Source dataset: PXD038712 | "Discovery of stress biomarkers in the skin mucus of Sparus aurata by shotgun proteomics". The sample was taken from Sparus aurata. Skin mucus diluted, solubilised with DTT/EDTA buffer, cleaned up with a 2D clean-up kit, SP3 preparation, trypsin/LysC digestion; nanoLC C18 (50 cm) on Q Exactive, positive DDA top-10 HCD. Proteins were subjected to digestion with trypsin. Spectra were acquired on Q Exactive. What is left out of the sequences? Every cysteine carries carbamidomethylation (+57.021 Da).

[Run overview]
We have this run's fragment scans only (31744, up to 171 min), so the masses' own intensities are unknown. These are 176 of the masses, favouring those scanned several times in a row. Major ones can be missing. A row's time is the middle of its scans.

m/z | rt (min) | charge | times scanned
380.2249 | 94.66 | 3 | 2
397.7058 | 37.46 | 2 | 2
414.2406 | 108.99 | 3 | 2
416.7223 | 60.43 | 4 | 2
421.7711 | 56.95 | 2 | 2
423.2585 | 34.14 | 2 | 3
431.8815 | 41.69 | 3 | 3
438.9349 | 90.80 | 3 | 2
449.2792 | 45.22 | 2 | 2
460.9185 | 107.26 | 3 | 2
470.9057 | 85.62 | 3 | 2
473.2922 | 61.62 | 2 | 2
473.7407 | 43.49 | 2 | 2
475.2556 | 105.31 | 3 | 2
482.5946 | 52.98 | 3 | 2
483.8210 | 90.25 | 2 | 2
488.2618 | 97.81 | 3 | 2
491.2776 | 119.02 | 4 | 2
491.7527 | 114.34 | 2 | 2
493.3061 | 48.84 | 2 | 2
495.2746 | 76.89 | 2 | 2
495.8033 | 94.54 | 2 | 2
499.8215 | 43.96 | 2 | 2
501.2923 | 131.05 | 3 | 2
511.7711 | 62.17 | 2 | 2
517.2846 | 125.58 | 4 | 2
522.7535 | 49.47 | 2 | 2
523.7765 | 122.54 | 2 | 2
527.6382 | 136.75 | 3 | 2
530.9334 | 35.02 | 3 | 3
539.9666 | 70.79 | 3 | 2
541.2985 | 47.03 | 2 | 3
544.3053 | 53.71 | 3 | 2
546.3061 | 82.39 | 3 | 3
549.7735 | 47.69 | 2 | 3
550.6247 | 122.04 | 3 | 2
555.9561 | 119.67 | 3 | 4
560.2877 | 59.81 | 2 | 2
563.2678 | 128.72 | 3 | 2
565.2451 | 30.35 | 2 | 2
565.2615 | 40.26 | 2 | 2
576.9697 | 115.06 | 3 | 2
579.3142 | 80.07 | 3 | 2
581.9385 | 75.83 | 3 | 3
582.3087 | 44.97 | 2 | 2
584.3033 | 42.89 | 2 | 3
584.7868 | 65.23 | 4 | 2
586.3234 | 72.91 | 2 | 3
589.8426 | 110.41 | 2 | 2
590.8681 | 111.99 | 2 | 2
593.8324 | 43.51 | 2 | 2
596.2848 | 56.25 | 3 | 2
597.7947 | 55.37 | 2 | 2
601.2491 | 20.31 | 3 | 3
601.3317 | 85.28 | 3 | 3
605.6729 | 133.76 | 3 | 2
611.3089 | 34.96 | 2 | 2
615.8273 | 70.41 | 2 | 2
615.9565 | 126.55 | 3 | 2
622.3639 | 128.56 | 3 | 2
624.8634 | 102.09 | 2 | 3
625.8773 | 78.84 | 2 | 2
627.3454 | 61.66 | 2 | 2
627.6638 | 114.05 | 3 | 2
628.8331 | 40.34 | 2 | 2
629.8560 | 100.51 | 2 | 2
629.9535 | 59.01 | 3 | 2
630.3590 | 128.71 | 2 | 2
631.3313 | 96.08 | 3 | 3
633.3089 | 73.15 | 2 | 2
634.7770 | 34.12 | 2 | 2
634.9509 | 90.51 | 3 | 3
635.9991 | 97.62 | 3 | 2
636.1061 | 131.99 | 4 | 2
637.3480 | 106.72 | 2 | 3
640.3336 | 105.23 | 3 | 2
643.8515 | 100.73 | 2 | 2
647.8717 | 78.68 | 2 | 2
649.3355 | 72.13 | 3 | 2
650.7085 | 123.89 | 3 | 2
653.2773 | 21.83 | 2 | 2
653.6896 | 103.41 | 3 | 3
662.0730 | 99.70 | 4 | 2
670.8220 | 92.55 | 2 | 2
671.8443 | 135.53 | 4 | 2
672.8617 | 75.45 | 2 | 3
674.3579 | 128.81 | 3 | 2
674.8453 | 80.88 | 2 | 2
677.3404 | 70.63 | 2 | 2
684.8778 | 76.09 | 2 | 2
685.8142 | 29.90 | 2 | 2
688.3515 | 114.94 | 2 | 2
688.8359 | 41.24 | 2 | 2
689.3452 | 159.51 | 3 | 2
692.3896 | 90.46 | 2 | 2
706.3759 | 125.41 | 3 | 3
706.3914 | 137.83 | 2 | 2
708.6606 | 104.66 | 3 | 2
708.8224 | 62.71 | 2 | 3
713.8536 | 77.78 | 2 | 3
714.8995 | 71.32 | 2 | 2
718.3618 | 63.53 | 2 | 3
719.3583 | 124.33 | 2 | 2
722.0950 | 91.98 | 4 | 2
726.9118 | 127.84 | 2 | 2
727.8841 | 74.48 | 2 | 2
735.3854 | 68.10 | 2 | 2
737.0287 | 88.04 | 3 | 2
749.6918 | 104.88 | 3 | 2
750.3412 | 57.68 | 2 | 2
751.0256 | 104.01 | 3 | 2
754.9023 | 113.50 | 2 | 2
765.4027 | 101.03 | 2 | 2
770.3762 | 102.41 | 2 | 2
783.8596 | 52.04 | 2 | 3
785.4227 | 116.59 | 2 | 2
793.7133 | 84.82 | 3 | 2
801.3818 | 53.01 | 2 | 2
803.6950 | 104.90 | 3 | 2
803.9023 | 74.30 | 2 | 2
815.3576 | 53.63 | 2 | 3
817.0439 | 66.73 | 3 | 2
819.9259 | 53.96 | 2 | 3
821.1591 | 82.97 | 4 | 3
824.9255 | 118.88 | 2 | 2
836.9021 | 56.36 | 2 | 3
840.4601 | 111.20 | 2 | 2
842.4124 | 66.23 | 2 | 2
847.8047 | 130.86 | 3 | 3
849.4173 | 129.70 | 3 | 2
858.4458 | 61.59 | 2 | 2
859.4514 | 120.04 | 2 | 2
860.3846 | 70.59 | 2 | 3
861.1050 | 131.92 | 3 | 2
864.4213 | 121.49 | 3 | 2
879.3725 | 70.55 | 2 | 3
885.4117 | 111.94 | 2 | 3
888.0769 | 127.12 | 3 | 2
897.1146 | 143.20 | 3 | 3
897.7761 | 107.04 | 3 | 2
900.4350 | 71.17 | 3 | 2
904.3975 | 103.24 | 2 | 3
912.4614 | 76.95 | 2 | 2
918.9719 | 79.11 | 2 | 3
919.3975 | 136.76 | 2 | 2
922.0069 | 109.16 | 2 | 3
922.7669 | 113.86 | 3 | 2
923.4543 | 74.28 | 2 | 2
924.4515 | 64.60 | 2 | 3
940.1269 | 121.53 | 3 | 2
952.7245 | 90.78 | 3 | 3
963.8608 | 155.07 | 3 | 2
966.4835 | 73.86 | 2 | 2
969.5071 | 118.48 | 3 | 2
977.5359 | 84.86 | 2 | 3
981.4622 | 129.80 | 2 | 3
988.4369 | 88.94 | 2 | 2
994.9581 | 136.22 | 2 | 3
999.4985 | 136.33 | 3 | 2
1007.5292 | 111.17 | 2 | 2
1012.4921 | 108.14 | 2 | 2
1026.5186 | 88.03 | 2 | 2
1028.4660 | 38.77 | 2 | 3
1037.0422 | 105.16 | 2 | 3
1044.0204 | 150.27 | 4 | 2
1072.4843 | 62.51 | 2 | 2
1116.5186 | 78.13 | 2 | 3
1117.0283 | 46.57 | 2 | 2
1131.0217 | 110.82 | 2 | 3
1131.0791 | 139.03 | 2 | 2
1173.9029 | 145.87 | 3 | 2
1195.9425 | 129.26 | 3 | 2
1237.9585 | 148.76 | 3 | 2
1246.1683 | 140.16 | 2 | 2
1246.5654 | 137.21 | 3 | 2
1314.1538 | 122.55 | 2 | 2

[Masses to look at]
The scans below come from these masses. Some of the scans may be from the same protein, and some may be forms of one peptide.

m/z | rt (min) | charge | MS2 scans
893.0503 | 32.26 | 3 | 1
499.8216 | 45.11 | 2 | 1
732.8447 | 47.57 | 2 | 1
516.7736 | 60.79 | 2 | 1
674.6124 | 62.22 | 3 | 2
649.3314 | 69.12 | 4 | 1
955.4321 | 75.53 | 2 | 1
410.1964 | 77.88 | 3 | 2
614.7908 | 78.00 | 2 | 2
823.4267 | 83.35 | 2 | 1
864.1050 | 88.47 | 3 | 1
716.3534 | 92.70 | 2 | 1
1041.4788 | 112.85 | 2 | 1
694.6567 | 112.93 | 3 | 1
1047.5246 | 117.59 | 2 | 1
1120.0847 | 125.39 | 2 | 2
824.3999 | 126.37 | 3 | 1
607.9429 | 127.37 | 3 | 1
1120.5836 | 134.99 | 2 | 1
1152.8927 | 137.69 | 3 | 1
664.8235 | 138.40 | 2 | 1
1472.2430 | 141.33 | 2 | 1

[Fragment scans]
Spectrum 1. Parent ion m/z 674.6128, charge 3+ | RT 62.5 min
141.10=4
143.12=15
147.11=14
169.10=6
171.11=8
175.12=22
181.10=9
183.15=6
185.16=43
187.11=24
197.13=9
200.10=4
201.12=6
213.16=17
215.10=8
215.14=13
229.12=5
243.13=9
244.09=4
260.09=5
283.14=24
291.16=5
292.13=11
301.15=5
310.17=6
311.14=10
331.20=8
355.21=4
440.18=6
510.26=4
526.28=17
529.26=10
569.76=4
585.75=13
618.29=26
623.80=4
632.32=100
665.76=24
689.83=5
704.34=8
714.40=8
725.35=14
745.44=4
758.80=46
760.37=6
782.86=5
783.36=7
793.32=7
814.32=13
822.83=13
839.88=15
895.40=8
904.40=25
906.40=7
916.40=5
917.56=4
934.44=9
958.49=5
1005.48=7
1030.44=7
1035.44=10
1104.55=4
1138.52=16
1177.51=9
Interpreted peaks: 758.80 -> y11^2, 187.11 -> a2, 665.76 -> y10^2, 175.12 -> y1, 814.32 -> y12-NH3^2, 822.83 -> y12^2, 585.75 -> y9^2, 215.10 -> b2
Hits:
#1 DVYQWCGSECNRYER (90%)
From: Scinderin like b (scinlb, A0A671XSP4)

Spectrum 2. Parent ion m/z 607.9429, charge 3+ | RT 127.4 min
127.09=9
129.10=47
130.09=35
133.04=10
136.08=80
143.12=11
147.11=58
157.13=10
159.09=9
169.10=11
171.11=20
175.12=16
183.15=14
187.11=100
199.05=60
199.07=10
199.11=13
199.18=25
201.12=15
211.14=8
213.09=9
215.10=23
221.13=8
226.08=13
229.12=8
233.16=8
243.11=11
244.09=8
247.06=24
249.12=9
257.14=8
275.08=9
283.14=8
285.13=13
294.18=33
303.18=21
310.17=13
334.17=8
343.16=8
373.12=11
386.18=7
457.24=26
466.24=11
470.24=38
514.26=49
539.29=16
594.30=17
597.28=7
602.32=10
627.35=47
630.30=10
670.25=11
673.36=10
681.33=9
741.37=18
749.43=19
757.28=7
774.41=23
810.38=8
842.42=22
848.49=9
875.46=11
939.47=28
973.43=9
Interpreted peaks: 187.11 -> a2, 136.08 -> imm Y, 147.11 -> y1, 514.26 -> y4, 129.10 -> y1-H2O, 627.35 -> y5, 130.09 -> y1-NH3, 294.18 -> y2, 457.24 -> y3, 215.10 -> b2, 774.41 -> y6, 171.11 -> int(LG), 143.12 -> int(LG-CO), 875.46 -> y7, 243.11 -> int(QN), 133.04 -> imm C(cam), 249.12 -> y4-NH3^2, 275.08 -> int(NC), 334.17 -> int(LGY), 343.16 -> b3
Hits:
#1 DVQNCESNTFLGYFK (99%)
From: Scinderin like b (scinlb, A0A671XSP4)

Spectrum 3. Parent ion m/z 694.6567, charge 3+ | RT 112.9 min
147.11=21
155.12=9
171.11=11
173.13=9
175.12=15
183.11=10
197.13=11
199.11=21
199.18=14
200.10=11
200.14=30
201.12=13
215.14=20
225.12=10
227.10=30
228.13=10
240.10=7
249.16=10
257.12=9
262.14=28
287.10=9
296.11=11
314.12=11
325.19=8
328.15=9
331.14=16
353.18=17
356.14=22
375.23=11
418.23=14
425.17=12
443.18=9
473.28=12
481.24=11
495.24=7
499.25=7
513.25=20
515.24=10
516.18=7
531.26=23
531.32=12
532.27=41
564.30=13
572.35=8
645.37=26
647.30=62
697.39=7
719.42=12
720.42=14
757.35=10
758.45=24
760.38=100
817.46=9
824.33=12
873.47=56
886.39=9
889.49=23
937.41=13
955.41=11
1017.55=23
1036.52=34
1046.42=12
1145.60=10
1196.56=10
Interpreted peaks: 760.38 -> y7, 647.30 -> y6, 873.47 -> y8, 532.27 -> y5, 1036.52 -> y9, 227.10 -> int(PE), 262.14 -> y2, 531.26 -> b5, 356.14 -> int(PEE), 147.11 -> y1, 199.11 -> int(PE-CO), 513.25 -> b5-H2O, 331.14 -> b3, 418.23 -> y4, 201.12 -> int(LS), 1046.42 -> b9, 200.10 -> b2, 314.12 -> b3-NH3, 515.24 -> y5-NH3, 757.35 -> b7, 183.11 -> int(LS-H2O), 1196.56 -> y10, 173.13 -> int(LS-CO), 287.10 -> int(DNG), 886.39 -> b8, 443.18 -> int(SPEE), 516.18 -> int(PEEC)
Hits:
#1 QAMLSPEECYILDNGVDK (99%)
From: Scinderin like b (scinlb, A0A671XSP4)

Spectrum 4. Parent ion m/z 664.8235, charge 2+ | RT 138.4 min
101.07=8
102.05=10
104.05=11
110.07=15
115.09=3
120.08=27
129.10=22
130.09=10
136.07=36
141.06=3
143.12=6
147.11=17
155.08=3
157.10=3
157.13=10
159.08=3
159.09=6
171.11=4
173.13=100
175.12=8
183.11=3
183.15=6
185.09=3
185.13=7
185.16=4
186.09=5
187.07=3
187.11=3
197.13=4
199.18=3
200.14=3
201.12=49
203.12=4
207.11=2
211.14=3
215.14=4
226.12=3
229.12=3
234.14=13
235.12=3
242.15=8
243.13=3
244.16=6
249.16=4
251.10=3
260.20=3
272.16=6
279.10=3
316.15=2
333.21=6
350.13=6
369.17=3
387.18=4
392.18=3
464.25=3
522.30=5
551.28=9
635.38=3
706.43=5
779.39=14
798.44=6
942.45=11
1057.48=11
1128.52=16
Interpreted peaks: 173.13 -> a2, 201.12 -> b2, 136.07 -> imm Y, 129.10 -> y1-H2O, 147.11 -> y1, 1128.52 -> y10, 779.39 -> y7, 234.14 -> y2, 104.05 -> imm M, 942.45 -> y8, 1057.48 -> y9, 130.09 -> y1-NH3, 157.13 -> int(LA-CO), 551.28 -> y5, 185.13 -> int(LA), 272.16 -> b3, 350.13 -> int(ADY), 333.21 -> y3, 244.16 -> a3, 387.18 -> b4, 464.25 -> y4, 187.07 -> int(AD), 187.11 -> int(VS), 251.10 -> int(DY-CO), 183.11 -> b2-H2O, 159.08 -> int(AD-CO), 229.12 -> int(LD), 279.10 -> int(DY), 369.17 -> b4-H2O, 392.18 -> int(DYL), 316.15 -> int(LDS)
Hits:
#1 SLADYLDSMVSK (99%)
From: THO complex 1 (THOC1, A0A671Y1A4)

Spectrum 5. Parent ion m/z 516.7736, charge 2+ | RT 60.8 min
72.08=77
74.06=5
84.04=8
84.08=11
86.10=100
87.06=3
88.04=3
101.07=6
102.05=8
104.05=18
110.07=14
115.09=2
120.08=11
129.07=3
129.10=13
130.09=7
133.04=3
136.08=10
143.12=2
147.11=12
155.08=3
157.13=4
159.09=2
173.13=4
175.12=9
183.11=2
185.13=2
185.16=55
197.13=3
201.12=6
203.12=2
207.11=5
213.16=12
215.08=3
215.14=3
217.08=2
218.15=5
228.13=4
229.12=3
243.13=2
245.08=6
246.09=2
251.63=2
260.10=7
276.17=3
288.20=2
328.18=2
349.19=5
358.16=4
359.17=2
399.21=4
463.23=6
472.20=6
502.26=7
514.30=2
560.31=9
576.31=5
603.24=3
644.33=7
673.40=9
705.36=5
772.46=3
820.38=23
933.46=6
Interpreted peaks: 86.10 -> imm L/I, 72.08 -> imm V, 185.16 -> a2, 820.38 -> y7, 104.05 -> imm M, 129.10 -> y1-H2O, 213.16 -> b2, 147.11 -> y1, 84.08 -> imm K-NH3, 84.04 -> imm E-H2O, 102.05 -> imm E, 130.09 -> y1-NH3, 201.12 -> y2-NH3, 463.23 -> y4, 245.08 -> int(DE), 472.20 -> int(DELN), 933.46 -> y8, 218.15 -> y2, 705.36 -> y6, 349.19 -> y3, 576.31 -> y5, 358.16 -> int(LDE), 228.13 -> int(LN), 88.04 -> imm D, 229.12 -> int(LD), 215.14 -> int(EL-CO), 87.06 -> imm N, 217.08 -> int(DE-CO), 359.17 -> int(LNM), 328.18 -> b3, 246.09 -> int(NM), 243.13 -> int(EL)
Hits:
#1 VLDELNMAK (99%)
From: Keratin, type I cytoskeletal 13-like (LOC115575999, A0A671WD09) (or a close relative)

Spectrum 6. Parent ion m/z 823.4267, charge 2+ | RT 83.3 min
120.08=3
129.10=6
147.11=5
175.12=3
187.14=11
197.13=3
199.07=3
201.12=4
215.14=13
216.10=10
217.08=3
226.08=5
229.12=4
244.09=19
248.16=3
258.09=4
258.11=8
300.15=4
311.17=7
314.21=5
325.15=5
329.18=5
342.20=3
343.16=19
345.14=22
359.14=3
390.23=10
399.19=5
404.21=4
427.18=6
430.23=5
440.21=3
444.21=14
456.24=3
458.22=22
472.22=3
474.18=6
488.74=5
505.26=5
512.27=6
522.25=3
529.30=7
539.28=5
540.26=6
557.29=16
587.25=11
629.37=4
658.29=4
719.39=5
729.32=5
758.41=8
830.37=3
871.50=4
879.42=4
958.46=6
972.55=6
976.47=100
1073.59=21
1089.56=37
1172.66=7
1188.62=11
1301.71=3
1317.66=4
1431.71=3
Interpreted peaks: 345.14 -> b3, 1073.59 -> y9, 758.41 -> y6, 1172.66 -> y10, 474.18 -> b4, 972.55 -> y8, 871.50 -> y7, 629.37 -> y5, 217.08 -> b2, 175.12 -> y1, 1301.71 -> y11, 199.07 -> b2-H2O
Hits:
#1 SEQEVTTLEQNVIR (99%)
From: Leucine rich repeat (in FLII) interacting protein 1b (A0A671YWW6)

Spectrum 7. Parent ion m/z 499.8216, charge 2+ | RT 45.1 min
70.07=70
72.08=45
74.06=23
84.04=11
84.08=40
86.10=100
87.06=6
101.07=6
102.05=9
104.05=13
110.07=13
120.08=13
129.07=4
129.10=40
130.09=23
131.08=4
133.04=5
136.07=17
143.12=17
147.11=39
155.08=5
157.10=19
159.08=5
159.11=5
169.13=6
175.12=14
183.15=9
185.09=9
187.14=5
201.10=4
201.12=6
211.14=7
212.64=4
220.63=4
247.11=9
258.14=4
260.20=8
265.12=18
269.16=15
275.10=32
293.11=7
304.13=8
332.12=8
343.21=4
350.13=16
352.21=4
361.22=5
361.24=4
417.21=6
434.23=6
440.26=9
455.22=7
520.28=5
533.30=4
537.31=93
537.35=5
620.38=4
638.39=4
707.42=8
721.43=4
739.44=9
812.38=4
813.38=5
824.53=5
Interpreted peaks: 86.10 -> imm L/I, 70.07 -> imm P, 129.10 -> y1-H2O, 84.08 -> imm K-NH3, 147.11 -> y1, 74.06 -> imm T, 130.09 -> y1-NH3, 739.44 -> b7, 260.20 -> y2, 361.22 -> b7-H2O^2, 537.35 -> b5, 638.39 -> b6, 721.43 -> b7-H2O, 212.64 -> b4^2, 620.38 -> b6-H2O, 361.24 -> y3
Hits:
#1 RGLPITTIK (99%)
From: Scinderin like b (scinlb, A0A671XSP4)

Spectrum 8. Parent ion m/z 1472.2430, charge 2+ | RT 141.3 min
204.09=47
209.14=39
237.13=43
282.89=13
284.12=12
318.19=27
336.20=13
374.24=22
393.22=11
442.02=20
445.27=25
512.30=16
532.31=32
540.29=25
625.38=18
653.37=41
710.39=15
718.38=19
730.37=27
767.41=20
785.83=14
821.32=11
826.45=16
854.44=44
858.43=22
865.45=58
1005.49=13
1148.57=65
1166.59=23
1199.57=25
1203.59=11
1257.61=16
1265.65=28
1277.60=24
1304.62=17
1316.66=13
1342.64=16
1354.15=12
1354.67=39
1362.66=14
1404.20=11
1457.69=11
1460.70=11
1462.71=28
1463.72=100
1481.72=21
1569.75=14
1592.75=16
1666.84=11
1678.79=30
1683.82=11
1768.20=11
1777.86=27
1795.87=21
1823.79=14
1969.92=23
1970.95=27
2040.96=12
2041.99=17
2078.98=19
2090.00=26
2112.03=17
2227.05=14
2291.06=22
Interpreted peaks: 1463.72 -> precursor-NH3^2, 1148.57 -> y11, 865.45 -> y8, 854.44 -> b9, 237.13 -> b2, 653.37 -> b6, 209.14 -> a2, 532.31 -> y6, 1678.79 -> y16, 1462.71 -> y14, 1265.65 -> b13, 318.19 -> b3-H2O, 1777.86 -> y17, 2090.00 -> y20, 540.29 -> b5, 445.27 -> y5, 1277.60 -> y12, 1166.59 -> b12, 2291.06 -> y23, 374.24 -> y4, 1795.87 -> b18, 1481.72 -> b15, 767.41 -> b8, 718.38 -> y7, 2078.98 -> b21, 625.38 -> a6, 1304.62 -> y26^2, 826.45 -> a9, 512.30 -> a5, 710.39 -> b7, 336.20 -> b3, 1354.15 -> y27^2, 284.12 -> int(PAD), 1666.84 -> b17, 393.22 -> b4
Hits:
#1 HVVGFLGGSPSQVSEGKEPADFWSALGGK (90%)
From: Scinderin like b (scinlb, A0A671XSP4)

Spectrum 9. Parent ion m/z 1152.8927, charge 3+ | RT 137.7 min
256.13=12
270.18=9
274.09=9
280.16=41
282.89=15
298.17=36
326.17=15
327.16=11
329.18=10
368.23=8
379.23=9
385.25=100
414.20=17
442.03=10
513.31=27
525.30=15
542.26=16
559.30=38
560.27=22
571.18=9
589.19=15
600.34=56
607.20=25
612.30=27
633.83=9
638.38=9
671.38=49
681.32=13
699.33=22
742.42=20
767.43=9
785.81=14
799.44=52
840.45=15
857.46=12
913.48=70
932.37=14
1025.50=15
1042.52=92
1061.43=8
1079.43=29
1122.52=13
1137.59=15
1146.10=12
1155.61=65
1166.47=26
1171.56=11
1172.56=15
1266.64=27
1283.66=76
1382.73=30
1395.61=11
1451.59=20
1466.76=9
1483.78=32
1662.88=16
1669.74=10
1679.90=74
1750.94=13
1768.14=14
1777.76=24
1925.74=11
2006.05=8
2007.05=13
Interpreted peaks: 385.25 -> y3, 1042.52 -> y10, 1283.66 -> y12, 1679.90 -> y16, 913.48 -> y9, 1155.61 -> y11, 600.34 -> y5, 799.44 -> y8, 671.38 -> y6, 280.16 -> int(PVT-H2O), 298.17 -> int(PVT), 1483.78 -> y14, 1382.73 -> y13, 1079.43 -> b10, 1266.64 -> y12-NH3, 513.31 -> y4, 1166.47 -> b11, 607.20 -> b6, 1777.76 -> b18, 560.27 -> int(PDLFS), 1451.59 -> b14, 742.42 -> y7, 414.20 -> int(LENG), 1662.88 -> y16-NH3, 840.45 -> y16^2, 326.17 -> int(PDL), 1137.59 -> y11-H2O, 1025.50 -> y10-NH3, 525.30 -> int(PVTVQ), 589.19 -> b6-H2O, 932.37 -> b9, 1750.94 -> y17, 2007.05 -> y20 M+1, 256.13 -> int(PSA), 1146.10 -> y23^2, 327.16 -> int(PSAA), 329.18 -> int(TVQ), 1466.76 -> y14-NH3, 638.38 -> int(PVTVQL), 368.23 -> y3-NH3, 2006.05 -> y20, 1061.43 -> b10-H2O
Hits:
#1 SSMDGEPDLFSPTSPSAAPVTVQLENGAASQPIR (99%)
From: Ribosomal protein S6 kinase (RPS6KB2, A0A671UU63)

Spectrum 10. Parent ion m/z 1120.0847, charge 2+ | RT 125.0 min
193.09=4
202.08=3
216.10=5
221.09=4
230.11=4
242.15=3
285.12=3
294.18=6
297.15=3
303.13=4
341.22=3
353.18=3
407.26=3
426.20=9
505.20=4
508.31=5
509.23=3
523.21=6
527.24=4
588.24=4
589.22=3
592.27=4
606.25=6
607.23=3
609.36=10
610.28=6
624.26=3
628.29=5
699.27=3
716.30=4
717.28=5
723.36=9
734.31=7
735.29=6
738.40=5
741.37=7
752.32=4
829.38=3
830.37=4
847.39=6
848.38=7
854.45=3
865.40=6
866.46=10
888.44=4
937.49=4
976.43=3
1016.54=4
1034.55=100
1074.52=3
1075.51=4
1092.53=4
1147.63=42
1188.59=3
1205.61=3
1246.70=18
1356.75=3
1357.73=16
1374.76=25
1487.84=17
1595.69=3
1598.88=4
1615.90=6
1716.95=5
Interpreted peaks: 1034.55 -> y10, 1147.63 -> y11, 1374.76 -> y13, 1246.70 -> y12, 1487.84 -> y14, 1357.73 -> y13-NH3, 866.46 -> y8, 609.36 -> y5, 426.20 -> int(PAGAE), 848.38 -> b8-NH3, 734.31 -> b7-H2O, 865.40 -> b8, 735.29 -> b7-NH3, 523.21 -> b5, 847.39 -> b8-H2O, 294.18 -> y2, 606.25 -> b6-H2O, 1615.90 -> y15, 508.31 -> y4, 738.40 -> y6, 1716.95 -> y16, 216.10 -> int(NT), 752.32 -> b7, 1075.51 -> b10-NH3, 221.09 -> b2, 527.24 -> int(PAGAET), 303.13 -> int(SNT), 505.20 -> b5-H2O, 193.09 -> a2, 1598.88 -> y15-NH3, 1092.53 -> b10, 1016.54 -> y10-H2O, 937.49 -> y9, 230.11 -> int(TQ), 407.26 -> y3, 607.23 -> b6-NH3, 624.26 -> b6, 1356.75 -> y13-H2O, 1188.59 -> b11-NH3, 242.15 -> int(QI), 341.22 -> int(IQV), 976.43 -> b9-NH3, 297.15 -> int(PAGA), 202.08 -> int(SN), 1074.52 -> b10-H2O, 285.12 -> int(SNT-H2O), 1205.61 -> b11
Hits:
#1 GYSNTTQIQVLPAGAETTLFK (99%)
From: Scinderin like b (scinlb, A0A671XSP4)

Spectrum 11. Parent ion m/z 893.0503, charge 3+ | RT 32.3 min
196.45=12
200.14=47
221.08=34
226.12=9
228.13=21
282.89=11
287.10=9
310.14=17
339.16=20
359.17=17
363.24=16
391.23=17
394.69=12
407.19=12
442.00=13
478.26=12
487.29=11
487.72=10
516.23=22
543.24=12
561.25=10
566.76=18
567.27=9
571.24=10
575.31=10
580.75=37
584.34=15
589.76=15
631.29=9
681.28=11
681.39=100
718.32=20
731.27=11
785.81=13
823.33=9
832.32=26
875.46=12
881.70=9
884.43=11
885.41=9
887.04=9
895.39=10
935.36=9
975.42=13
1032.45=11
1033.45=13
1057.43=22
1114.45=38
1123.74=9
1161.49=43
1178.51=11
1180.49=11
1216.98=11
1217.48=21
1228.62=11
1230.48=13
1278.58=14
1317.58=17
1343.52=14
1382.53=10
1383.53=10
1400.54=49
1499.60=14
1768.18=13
Interpreted peaks: 1400.54 -> y15, 200.14 -> a2, 1114.45 -> y11, 580.75 -> b12-H2O^2, 221.08 -> y2, 832.32 -> y8, 516.23 -> b11-H2O^2, 1057.43 -> y10, 1217.48 -> y26-NH3^2 M+1, 228.13 -> b2, 718.32 -> b7-NH3, 339.16 -> b3-NH3, 1317.58 -> b14-NH3, 359.17 -> b7-H2O^2, 589.76 -> b12^2, 1343.52 -> y14, 1499.60 -> y16, 975.42 -> b10-NH3, 1033.45 -> b11-NH3 M+1, 394.69 -> b8-H2O^2, 1178.51 -> b12, 1032.45 -> b11-NH3, 1216.98 -> y26-NH3^2, 731.27 -> y7, 681.28 -> int(PQTCHG), 571.24 -> y6, 1382.53 -> y15-H2O, 1383.53 -> y15-H2O M+1, 487.72 -> b10-H2O^2, 887.04 -> precursor-H2O^3, 287.10 -> int(GGGD), 226.12 -> int(PQ)
Hits:
#1 QVQGQGHAADGEVGGGDGPQTCHGGVSD (90%)
From: 1-phosphatidylinositol 4,5-bisphosphate phosphodiesterase (PLCB4, A0A671TUV0)

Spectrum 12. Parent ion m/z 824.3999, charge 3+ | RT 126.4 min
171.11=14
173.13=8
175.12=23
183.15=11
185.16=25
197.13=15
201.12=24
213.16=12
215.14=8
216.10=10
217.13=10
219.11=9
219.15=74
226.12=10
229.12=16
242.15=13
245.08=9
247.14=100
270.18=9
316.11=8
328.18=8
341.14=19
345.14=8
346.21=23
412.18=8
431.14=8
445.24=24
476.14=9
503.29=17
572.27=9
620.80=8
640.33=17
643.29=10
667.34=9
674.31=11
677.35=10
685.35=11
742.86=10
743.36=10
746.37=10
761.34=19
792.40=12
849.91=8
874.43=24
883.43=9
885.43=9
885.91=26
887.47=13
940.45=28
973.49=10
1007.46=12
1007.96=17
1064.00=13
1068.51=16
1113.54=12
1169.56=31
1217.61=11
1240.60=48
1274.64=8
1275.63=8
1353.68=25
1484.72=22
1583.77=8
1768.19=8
Interpreted peaks: 874.43 -> y8, 761.34 -> y7, 1007.46 -> b9-H2O, 1217.61 -> y11, 685.35 -> b6, 674.31 -> y6, 973.49 -> y9, 216.10 -> b2, 667.34 -> b6-H2O, 885.43 -> y17-NH3^2, 572.27 -> b5, 1275.63 -> y12 M+1, 345.14 -> b3, 1274.64 -> y12
Hits:
#1 QSEQVLPQDATGPFVLSGYSGYK (90%)
From: WD repeat-containing protein 91 (WDR91, A0A671VCJ1)

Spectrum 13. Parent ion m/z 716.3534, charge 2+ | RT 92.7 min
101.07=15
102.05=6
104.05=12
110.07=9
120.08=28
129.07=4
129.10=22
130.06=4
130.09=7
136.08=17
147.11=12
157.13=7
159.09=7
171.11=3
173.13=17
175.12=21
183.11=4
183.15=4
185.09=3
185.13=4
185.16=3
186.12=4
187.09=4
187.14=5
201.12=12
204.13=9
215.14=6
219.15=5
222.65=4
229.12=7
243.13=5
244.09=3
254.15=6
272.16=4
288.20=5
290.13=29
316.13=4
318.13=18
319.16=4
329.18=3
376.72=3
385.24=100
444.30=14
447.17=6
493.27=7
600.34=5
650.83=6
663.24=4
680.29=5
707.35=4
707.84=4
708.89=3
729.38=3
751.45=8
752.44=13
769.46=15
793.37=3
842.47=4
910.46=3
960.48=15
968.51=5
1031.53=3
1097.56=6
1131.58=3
Interpreted peaks: 385.24 -> y6^2, 290.13 -> a2, 175.12 -> y1, 318.13 -> b2, 769.46 -> y6, 444.30 -> y3, 752.44 -> y6-NH3, 104.05 -> imm M, 201.12 -> int(LD-CO), 751.45 -> y6-H2O, 229.12 -> int(LD), 493.27 -> y8^2, 159.09 -> imm W, 447.17 -> b3, 1097.56 -> y9-NH3, 102.05 -> imm E, 650.83 -> y10^2, 968.51 -> y8-NH3, 288.20 -> y2, 663.24 -> b5, 707.84 -> precursor-NH3^2, 316.13 -> int(WE), 707.35 -> precursor-H2O^2, 376.72 -> y6-NH3^2
Hits:
#1 MWETDPLDRIR (99%)
From: Scinderin like b (scinlb, A0A671XSP4)

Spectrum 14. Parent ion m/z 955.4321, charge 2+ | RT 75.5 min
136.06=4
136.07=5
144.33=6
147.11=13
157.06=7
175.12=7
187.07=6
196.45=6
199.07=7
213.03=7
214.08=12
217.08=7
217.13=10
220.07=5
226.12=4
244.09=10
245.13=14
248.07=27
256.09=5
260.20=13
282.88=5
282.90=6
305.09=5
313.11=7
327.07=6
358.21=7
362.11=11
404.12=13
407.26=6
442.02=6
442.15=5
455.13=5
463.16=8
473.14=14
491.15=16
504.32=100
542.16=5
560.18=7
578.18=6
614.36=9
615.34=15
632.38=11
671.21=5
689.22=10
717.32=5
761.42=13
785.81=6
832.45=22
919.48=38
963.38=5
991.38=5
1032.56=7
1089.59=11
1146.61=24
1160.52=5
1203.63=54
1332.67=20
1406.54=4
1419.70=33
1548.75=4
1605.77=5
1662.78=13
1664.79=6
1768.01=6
Interpreted peaks: 504.32 -> y4, 1203.63 -> y12, 919.48 -> y8, 1419.70 -> y14, 248.07 -> b2, 1146.61 -> y11, 832.45 -> y7, 1332.67 -> y13, 491.15 -> b5, 615.34 -> y5-NH3, 245.13 -> int(PF), 473.14 -> b5-H2O, 260.20 -> y2, 761.42 -> y6, 404.12 -> int(CGGE), 147.11 -> y1, 1662.78 -> y17, 1089.59 -> y10, 632.38 -> y5, 362.11 -> b4, 244.09 -> int(GGE), 689.22 -> b7-H2O, 217.13 -> int(PF-CO), 463.16 -> a5, 199.07 -> int(ES-H2O), 217.08 -> int(ES), 358.21 -> int(PFI), 560.18 -> b6-H2O, 1032.56 -> y9, 578.18 -> b6, 187.07 -> int(GE), 407.26 -> y3, 220.07 -> a2, 1605.77 -> y16, 963.38 -> a11, 305.09 -> b3, 991.38 -> b11, 1406.54 -> b15, 1548.75 -> y15, 226.12 -> int(QP)
Hits:
#1 SCGGESEGGGLSAEQPFIK (99%)
From: WD repeat-containing protein 91 (WDR91, A0A671VCJ1)

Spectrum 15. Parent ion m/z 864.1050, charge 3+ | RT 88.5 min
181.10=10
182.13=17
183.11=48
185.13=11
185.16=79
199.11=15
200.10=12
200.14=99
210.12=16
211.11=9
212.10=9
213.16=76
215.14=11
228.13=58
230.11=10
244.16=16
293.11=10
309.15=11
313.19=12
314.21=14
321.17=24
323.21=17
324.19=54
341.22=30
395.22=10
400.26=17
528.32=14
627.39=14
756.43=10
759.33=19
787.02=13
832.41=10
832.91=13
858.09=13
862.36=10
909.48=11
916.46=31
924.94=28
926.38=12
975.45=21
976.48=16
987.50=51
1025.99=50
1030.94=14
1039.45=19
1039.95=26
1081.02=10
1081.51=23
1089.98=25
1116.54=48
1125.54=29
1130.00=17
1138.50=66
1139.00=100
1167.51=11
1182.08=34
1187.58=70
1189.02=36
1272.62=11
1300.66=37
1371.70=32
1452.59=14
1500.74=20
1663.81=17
Interpreted peaks: 200.14 -> a2, 185.16 -> int(VL-CO), 213.16 -> int(VL), 1187.58 -> y10, 228.13 -> b2, 324.19 -> b3-NH3, 987.50 -> y8, 1025.99 -> y18^2, 1116.54 -> y9, 1300.66 -> y11, 1182.08 -> y21^2, 1371.70 -> y12, 916.46 -> y7, 341.22 -> b3, 1125.54 -> y20^2, 924.94 -> y16^2, 1081.51 -> y19-NH3^2, 1500.74 -> y13, 400.26 -> y3, 323.21 -> b3-H2O, 1663.81 -> y14, 210.12 -> b2-H2O, 244.16 -> y2, 528.32 -> y4, 627.39 -> y5, 832.91 -> y14^2 M+1, 858.09 -> precursor-H2O^3, 313.19 -> int(LAQ), 200.10 -> int(AQ), 185.13 -> int(LA), 909.48 -> b9-H2O, 1272.62 -> b12-H2O, 756.43 -> y6, 395.22 -> b4-NH3, 230.11 -> int(QT), 293.11 -> int(YE), 1081.02 -> y19-H2O^2, 832.41 -> y14^2, 211.11 -> b2-NH3, 212.10 -> int(QT-H2O)
Hits:
#1 QVLAQTTGQYEALAEACEVQRPK (99%)
From: Niban apoptosis regulator 2a (NIBAN2, A0A671YY42)

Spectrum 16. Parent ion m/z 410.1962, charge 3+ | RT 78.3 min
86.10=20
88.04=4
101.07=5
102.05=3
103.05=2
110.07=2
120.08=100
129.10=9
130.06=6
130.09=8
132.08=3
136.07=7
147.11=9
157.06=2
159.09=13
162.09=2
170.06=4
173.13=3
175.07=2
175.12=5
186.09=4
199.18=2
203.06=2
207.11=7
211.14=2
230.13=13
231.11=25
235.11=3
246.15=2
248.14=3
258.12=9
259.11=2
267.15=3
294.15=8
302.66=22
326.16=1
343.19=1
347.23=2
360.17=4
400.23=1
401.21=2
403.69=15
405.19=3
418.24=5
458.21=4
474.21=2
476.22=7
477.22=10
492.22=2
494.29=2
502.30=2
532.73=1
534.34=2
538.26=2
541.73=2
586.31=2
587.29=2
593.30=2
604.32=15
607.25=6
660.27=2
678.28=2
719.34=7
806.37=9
Interpreted peaks: 120.08 -> imm F, 302.66 -> y4^2, 604.32 -> y4, 403.69 -> y6^2, 159.09 -> imm W, 477.22 -> y7^2, 258.12 -> b2-H2O, 806.37 -> y6, 129.10 -> y1-H2O, 147.11 -> y1, 130.09 -> y1-NH3, 294.15 -> y4-NH3^2, 207.11 -> int(FS-CO), 719.34 -> y5, 607.25 -> b5-H2O, 418.24 -> y3, 101.07 -> a1, 88.04 -> imm D, 458.21 -> int(DWR), 360.17 -> y5^2, 235.11 -> int(FS), 405.19 -> b3-H2O, 248.14 -> a2, 175.07 -> int(SD-CO), 587.29 -> y4-NH3, 401.21 -> y3-NH3, 259.11 -> b2-NH3, 492.22 -> b4-H2O, 203.06 -> int(SD), 541.73 -> b8^2, 586.31 -> y4-H2O, 400.23 -> y3-H2O, 343.19 -> int(WR), 532.73 -> b8-H2O^2
Hits:
#1 QFFSDWRDK (99%)
From: Scinderin like b (scinlb, A0A671XSP4)

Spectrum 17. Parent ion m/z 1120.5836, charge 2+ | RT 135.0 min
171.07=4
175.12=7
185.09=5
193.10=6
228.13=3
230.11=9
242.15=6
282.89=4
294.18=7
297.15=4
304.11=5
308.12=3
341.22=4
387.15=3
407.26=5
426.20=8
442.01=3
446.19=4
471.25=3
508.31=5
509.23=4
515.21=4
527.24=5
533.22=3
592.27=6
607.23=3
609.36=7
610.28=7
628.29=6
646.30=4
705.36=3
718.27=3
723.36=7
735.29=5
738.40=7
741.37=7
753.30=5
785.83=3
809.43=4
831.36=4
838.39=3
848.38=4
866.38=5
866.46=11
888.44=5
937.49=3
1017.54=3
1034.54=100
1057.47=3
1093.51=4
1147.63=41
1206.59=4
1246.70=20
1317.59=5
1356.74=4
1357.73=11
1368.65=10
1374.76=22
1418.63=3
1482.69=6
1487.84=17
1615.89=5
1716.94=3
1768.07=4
Compared with scan 10, this peptide measures about 1.00 Da heavier. The peaks in common include that scan's y9, y10, y11, y12, y13, y14, y15 and y16. Shifted by that mass: that scan's b7 to 753.30, b8 to 866.38, b10 to 1093.51, b11 to 1206.59.
Interpreted peaks: 1034.54 -> y10, 1147.63 -> y11, 1374.76 -> y13, 1246.70 -> y12, 1487.84 -> y14, 1357.73 -> y13-NH3, 866.46 -> y8, 230.11 -> int(TQ), 426.20 -> int(PAGAE), 738.40 -> y6, 294.18 -> y2, 609.36 -> y5, 242.15 -> int(QI), 193.10 -> a2, 735.29 -> b7-H2O, 753.30 -> b7, 304.11 -> int(SN(deam)T), 407.26 -> y3, 866.38 -> b8, 527.24 -> int(PAGAET), 508.31 -> y4, 1615.89 -> y15, 341.22 -> int(IQV), 1093.51 -> b10, 446.19 -> int(N(deam)TTQ), 848.38 -> b8-H2O, 1356.74 -> y13-H2O, 1206.59 -> b11, 297.15 -> int(PAGA), 809.43 -> y7, 1716.94 -> y16, 471.25 -> int(TQIQ), 937.49 -> y9, 607.23 -> b6-H2O, 838.39 -> a8, 308.12 -> b3, 228.13 -> int(QV)
Hits:
#1 GYSN(deam)TTQIQVLPAGAETTLFK (98%)
From: Scinderin like b (scinlb, A0A671XSP4)

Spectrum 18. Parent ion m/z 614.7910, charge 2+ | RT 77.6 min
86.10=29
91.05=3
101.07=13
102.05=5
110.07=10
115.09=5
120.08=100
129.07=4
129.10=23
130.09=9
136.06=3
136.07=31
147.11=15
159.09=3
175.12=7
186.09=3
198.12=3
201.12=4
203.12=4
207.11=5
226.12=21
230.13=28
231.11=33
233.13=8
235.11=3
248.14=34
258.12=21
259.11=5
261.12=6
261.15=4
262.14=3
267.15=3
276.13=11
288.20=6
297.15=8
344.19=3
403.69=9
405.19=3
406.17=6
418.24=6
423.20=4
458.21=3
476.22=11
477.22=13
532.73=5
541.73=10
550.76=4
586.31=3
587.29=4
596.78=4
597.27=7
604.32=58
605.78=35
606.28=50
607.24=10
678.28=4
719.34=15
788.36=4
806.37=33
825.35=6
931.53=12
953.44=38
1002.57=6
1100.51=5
The same neutral mass as scan 16, at another charge. The peaks in common include scan 16's b8^2, y1, y3, y4, y5, y6, y6^2 and y7^2.
Interpreted peaks: 120.08 -> imm F, 604.32 -> y4, 606.28 -> precursor-NH3^2, 953.44 -> y7, 605.78 -> precursor-H2O^2, 248.14 -> a2, 806.37 -> y6, 129.10 -> y1-H2O, 258.12 -> b2-H2O, 719.34 -> y5, 147.11 -> y1, 101.07 -> a1, 477.22 -> y7^2, 276.13 -> b2, 607.24 -> b5-H2O, 541.73 -> b8^2, 403.69 -> y6^2, 130.09 -> y1-NH3, 406.17 -> b3-NH3, 418.24 -> y3, 207.11 -> int(FS-CO), 259.11 -> b2-NH3, 1100.51 -> y8, 532.73 -> b8-H2O^2, 550.76 -> y8^2, 788.36 -> y6-H2O, 423.20 -> b3, 587.29 -> y4-NH3, 235.11 -> int(FS), 262.14 -> y2, 159.09 -> imm W, 458.21 -> int(DWR), 405.19 -> b3-H2O, 586.31 -> y4-H2O
Hits:
#1 QFFSDWRDK (99%)
From: Scinderin like b (scinlb, A0A671XSP4)

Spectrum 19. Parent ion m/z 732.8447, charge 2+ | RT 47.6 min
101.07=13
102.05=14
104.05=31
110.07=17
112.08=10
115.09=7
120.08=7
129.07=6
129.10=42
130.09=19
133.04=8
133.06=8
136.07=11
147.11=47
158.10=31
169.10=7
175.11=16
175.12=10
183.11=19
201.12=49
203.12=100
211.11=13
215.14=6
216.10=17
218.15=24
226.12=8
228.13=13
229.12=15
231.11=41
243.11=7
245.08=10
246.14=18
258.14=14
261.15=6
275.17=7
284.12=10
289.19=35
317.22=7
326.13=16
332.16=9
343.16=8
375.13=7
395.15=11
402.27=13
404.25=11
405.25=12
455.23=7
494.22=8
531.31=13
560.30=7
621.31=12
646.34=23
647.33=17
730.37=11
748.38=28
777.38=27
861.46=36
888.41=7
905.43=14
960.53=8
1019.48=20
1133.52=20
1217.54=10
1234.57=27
Interpreted peaks: 203.12 -> a2, 201.12 -> y2-NH3, 147.11 -> y1, 129.10 -> y1-H2O, 231.11 -> b2, 289.19 -> y3, 104.05 -> imm M, 777.38 -> y7, 1234.57 -> y11, 218.15 -> y2, 646.34 -> y6, 1019.48 -> y9, 1133.52 -> y10, 130.09 -> y1-NH3, 216.10 -> int(TN), 905.43 -> y8, 102.05 -> imm E, 402.27 -> y4, 101.07 -> imm Q, 531.31 -> y5, 1217.54 -> y11-NH3, 245.08 -> int(DE), 332.16 -> b3, 375.13 -> int(QMD), 243.11 -> int(NQ), 888.41 -> y8-NH3
Hits:
#1 MVTNNQMDEIAAK (99%)
From: THO complex 1 (THOC1, A0A671Y1A4)

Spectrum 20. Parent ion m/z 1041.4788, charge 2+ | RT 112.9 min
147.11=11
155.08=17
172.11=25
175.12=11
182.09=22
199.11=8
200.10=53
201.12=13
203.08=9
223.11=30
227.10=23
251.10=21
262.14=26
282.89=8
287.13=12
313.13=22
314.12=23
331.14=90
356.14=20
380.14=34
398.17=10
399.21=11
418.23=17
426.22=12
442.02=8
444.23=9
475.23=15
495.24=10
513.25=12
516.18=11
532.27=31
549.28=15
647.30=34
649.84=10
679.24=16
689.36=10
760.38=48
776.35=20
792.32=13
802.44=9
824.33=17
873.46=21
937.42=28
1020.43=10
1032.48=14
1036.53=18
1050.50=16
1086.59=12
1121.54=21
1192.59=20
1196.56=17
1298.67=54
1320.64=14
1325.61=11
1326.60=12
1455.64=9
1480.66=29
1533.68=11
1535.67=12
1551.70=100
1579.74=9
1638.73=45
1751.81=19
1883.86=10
The same neutral mass as scan 3, in a different charge state and at about the same time. The peaks in common include scan 3's y2, y4, y5, y6, y7, y8, y9 and y10.
Interpreted peaks: 1551.70 -> y13, 331.14 -> b3, 200.10 -> b2, 760.38 -> y7, 1638.73 -> y14, 647.30 -> y6, 532.27 -> y5, 262.14 -> y2, 172.11 -> a2, 314.12 -> b3-NH3, 227.10 -> int(PE), 313.13 -> b3-H2O, 182.09 -> b2-H2O, 873.46 -> y8, 356.14 -> int(PEE), 776.35 -> y13^2, 1751.81 -> y15, 1036.53 -> y9, 418.23 -> y4, 1196.56 -> y10, 679.24 -> int(PEECY), 1032.48 -> precursor-H2O^2, 201.12 -> int(LS), 792.32 -> int(PEECYI), 426.22 -> b4-H2O, 513.25 -> b5-H2O, 1326.60 -> y11 M+1, 1325.61 -> y11, 516.18 -> int(PEEC), 147.11 -> y1, 203.08 -> int(AM), 444.23 -> b4, 199.11 -> int(PE-CO)
Hits:
#1 QAMLSPEECYILDNGVDK (99%)
From: Scinderin like b (scinlb, A0A671XSP4)

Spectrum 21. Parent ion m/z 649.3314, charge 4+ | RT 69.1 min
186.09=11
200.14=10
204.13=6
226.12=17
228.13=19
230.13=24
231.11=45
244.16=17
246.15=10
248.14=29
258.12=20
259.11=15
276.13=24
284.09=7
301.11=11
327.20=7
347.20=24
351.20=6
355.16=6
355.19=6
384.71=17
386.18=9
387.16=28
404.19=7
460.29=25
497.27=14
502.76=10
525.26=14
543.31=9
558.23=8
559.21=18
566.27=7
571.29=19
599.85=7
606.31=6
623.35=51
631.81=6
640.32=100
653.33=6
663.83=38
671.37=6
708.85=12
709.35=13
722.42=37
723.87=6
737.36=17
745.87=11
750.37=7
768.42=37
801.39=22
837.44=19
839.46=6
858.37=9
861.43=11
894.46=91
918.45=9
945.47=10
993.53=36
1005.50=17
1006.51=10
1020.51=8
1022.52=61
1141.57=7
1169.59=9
Interpreted peaks: 663.83 -> b13^2, 768.42 -> y7, 993.53 -> y10, 801.39 -> b15^2, 226.12 -> int(PGA), 244.16 -> y2, 384.71 -> y7^2, 737.36 -> b14^2, 525.26 -> int(PQGIE), 497.27 -> y10^2, 186.09 -> b2, 861.43 -> b8, 918.45 -> b9, 543.31 -> y5, 653.33 -> y19^3, 355.19 -> y3-H2O, 351.20 -> int(GPPV), 606.31 -> b12^2, 671.37 -> y6, 839.46 -> y8
Hits:
#1 GQPTRPSHGPPVDFQPGAPQGIEPK (99%)
From: Synaptojanin-1 (SYNJ1, A0A671WL57)

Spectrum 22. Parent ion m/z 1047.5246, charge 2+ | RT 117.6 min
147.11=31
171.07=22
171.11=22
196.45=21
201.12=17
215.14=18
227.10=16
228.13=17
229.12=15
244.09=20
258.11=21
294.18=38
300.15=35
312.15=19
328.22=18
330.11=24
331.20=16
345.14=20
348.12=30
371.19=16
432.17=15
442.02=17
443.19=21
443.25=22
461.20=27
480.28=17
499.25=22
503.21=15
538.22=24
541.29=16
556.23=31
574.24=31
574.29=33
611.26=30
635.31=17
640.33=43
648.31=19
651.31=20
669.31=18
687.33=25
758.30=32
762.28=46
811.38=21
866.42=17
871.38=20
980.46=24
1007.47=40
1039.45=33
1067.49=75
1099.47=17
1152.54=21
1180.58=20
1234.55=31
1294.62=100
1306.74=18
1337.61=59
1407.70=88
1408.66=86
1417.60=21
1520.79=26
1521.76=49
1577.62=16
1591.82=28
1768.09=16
Interpreted peaks: 1294.62 -> y12, 1407.70 -> y13, 1067.49 -> y10, 294.18 -> y2, 147.11 -> y1, 574.24 -> b6, 556.23 -> b6-H2O, 1591.82 -> y15, 1520.79 -> y14, 687.33 -> b7, 980.46 -> y9, 171.07 -> b2-H2O, 258.11 -> int(DAA), 345.14 -> int(TQD), 1180.58 -> y11, 669.31 -> b7-H2O, 480.28 -> y4, 866.42 -> y8, 371.19 -> int(DAAL), 432.17 -> b4, 503.21 -> b5
Hits:
#1 STQDAALINLSNGEEASVFK (99%)
From: Histone-arginine methyltransferase CARM1 (CARM1, A0A671UKB4)
Probable co-eluting peptide: GTTSGLCGNFNNIM(ox)SDDFK (2+, m/z 1047.45): 611.26 -> y5, 758.30 -> y6, 871.38 -> y7, 1099.47 -> y9, 1417.60 -> y12, 1577.62 -> y13

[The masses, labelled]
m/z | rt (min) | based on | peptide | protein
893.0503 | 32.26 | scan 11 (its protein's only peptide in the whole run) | QVQGQGHAADGEVGGGDGPQTCHGGVSD | PLCB4 (rests on one peptide)
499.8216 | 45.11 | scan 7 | RGLPITTIK | scinlb
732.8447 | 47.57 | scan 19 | MVTNNQMDEIAAK | THOC1
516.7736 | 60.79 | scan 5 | VLDELNMAK | Keratin, type I cytoskeletal 13-like (A0A671WD09) (or a close relative)
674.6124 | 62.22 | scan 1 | DVYQWCGSECNRYER | scinlb
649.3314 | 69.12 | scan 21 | GQPTRPSHGPPVDFQPGAPQGIEPK | SYNJ1
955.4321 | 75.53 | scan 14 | SCGGESEGGGLSAEQPFIK | WDR91
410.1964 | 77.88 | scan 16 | QFFSDWRDK | scinlb
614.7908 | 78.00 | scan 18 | QFFSDWRDK | scinlb
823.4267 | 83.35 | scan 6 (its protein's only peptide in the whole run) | SEQEVTTLEQNVIR | Leucine rich repeat (in FLII) interacting protein 1b (A0A671YWW6) (rests on one peptide)
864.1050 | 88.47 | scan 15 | QVLAQTTGQYEALAEACEVQRPK | NIBAN2
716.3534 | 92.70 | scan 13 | MWETDPLDRIR | scinlb
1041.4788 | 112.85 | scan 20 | QAMLSPEECYILDNGVDK | scinlb
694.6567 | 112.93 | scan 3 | QAMLSPEECYILDNGVDK | scinlb
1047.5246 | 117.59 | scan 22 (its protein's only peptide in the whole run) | STQDAALINLSNGEEASVFK | CARM1 (rests on one peptide)
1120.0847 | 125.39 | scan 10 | GYSNTTQIQVLPAGAETTLFK | scinlb
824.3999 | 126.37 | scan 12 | QSEQVLPQDATGPFVLSGYSGYK | WDR91
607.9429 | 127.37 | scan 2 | DVQNCESNTFLGYFK | scinlb
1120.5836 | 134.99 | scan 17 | GYSN(deam)TTQIQVLPAGAETTLFK | scinlb
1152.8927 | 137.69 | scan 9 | SSMDGEPDLFSPTSPSAAPVTVQLENGAASQPIR | RPS6KB2
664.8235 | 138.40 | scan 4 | SLADYLDSMVSK | THOC1
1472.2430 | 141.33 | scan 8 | HVVGFLGGSPSQVSEGKEPADFWSALGGK | scinlb

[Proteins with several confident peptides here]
- Scans 1, 2, 3, 7, 8, 10, 13, 16, 17, 18 and 20: 8 peptides of Scinderin like b (scinlb, A0A671XSP4). These scans cover residues 92-106, 178-192, 278-295, 325-354, 575-603, 691-699 and 718-728 of its 731 residues.
- Scans 4 and 19: 2 peptides of THO complex 1 (THOC1, A0A671Y1A4). These scans cover residues 555-566 and 603-615 of its 691 residues.
- Scans 12 and 14: 2 peptides of WD repeat-containing protein 91 (WDR91, A0A671VCJ1). These scans cover residues 370-388 and 625-647 of its 732 residues.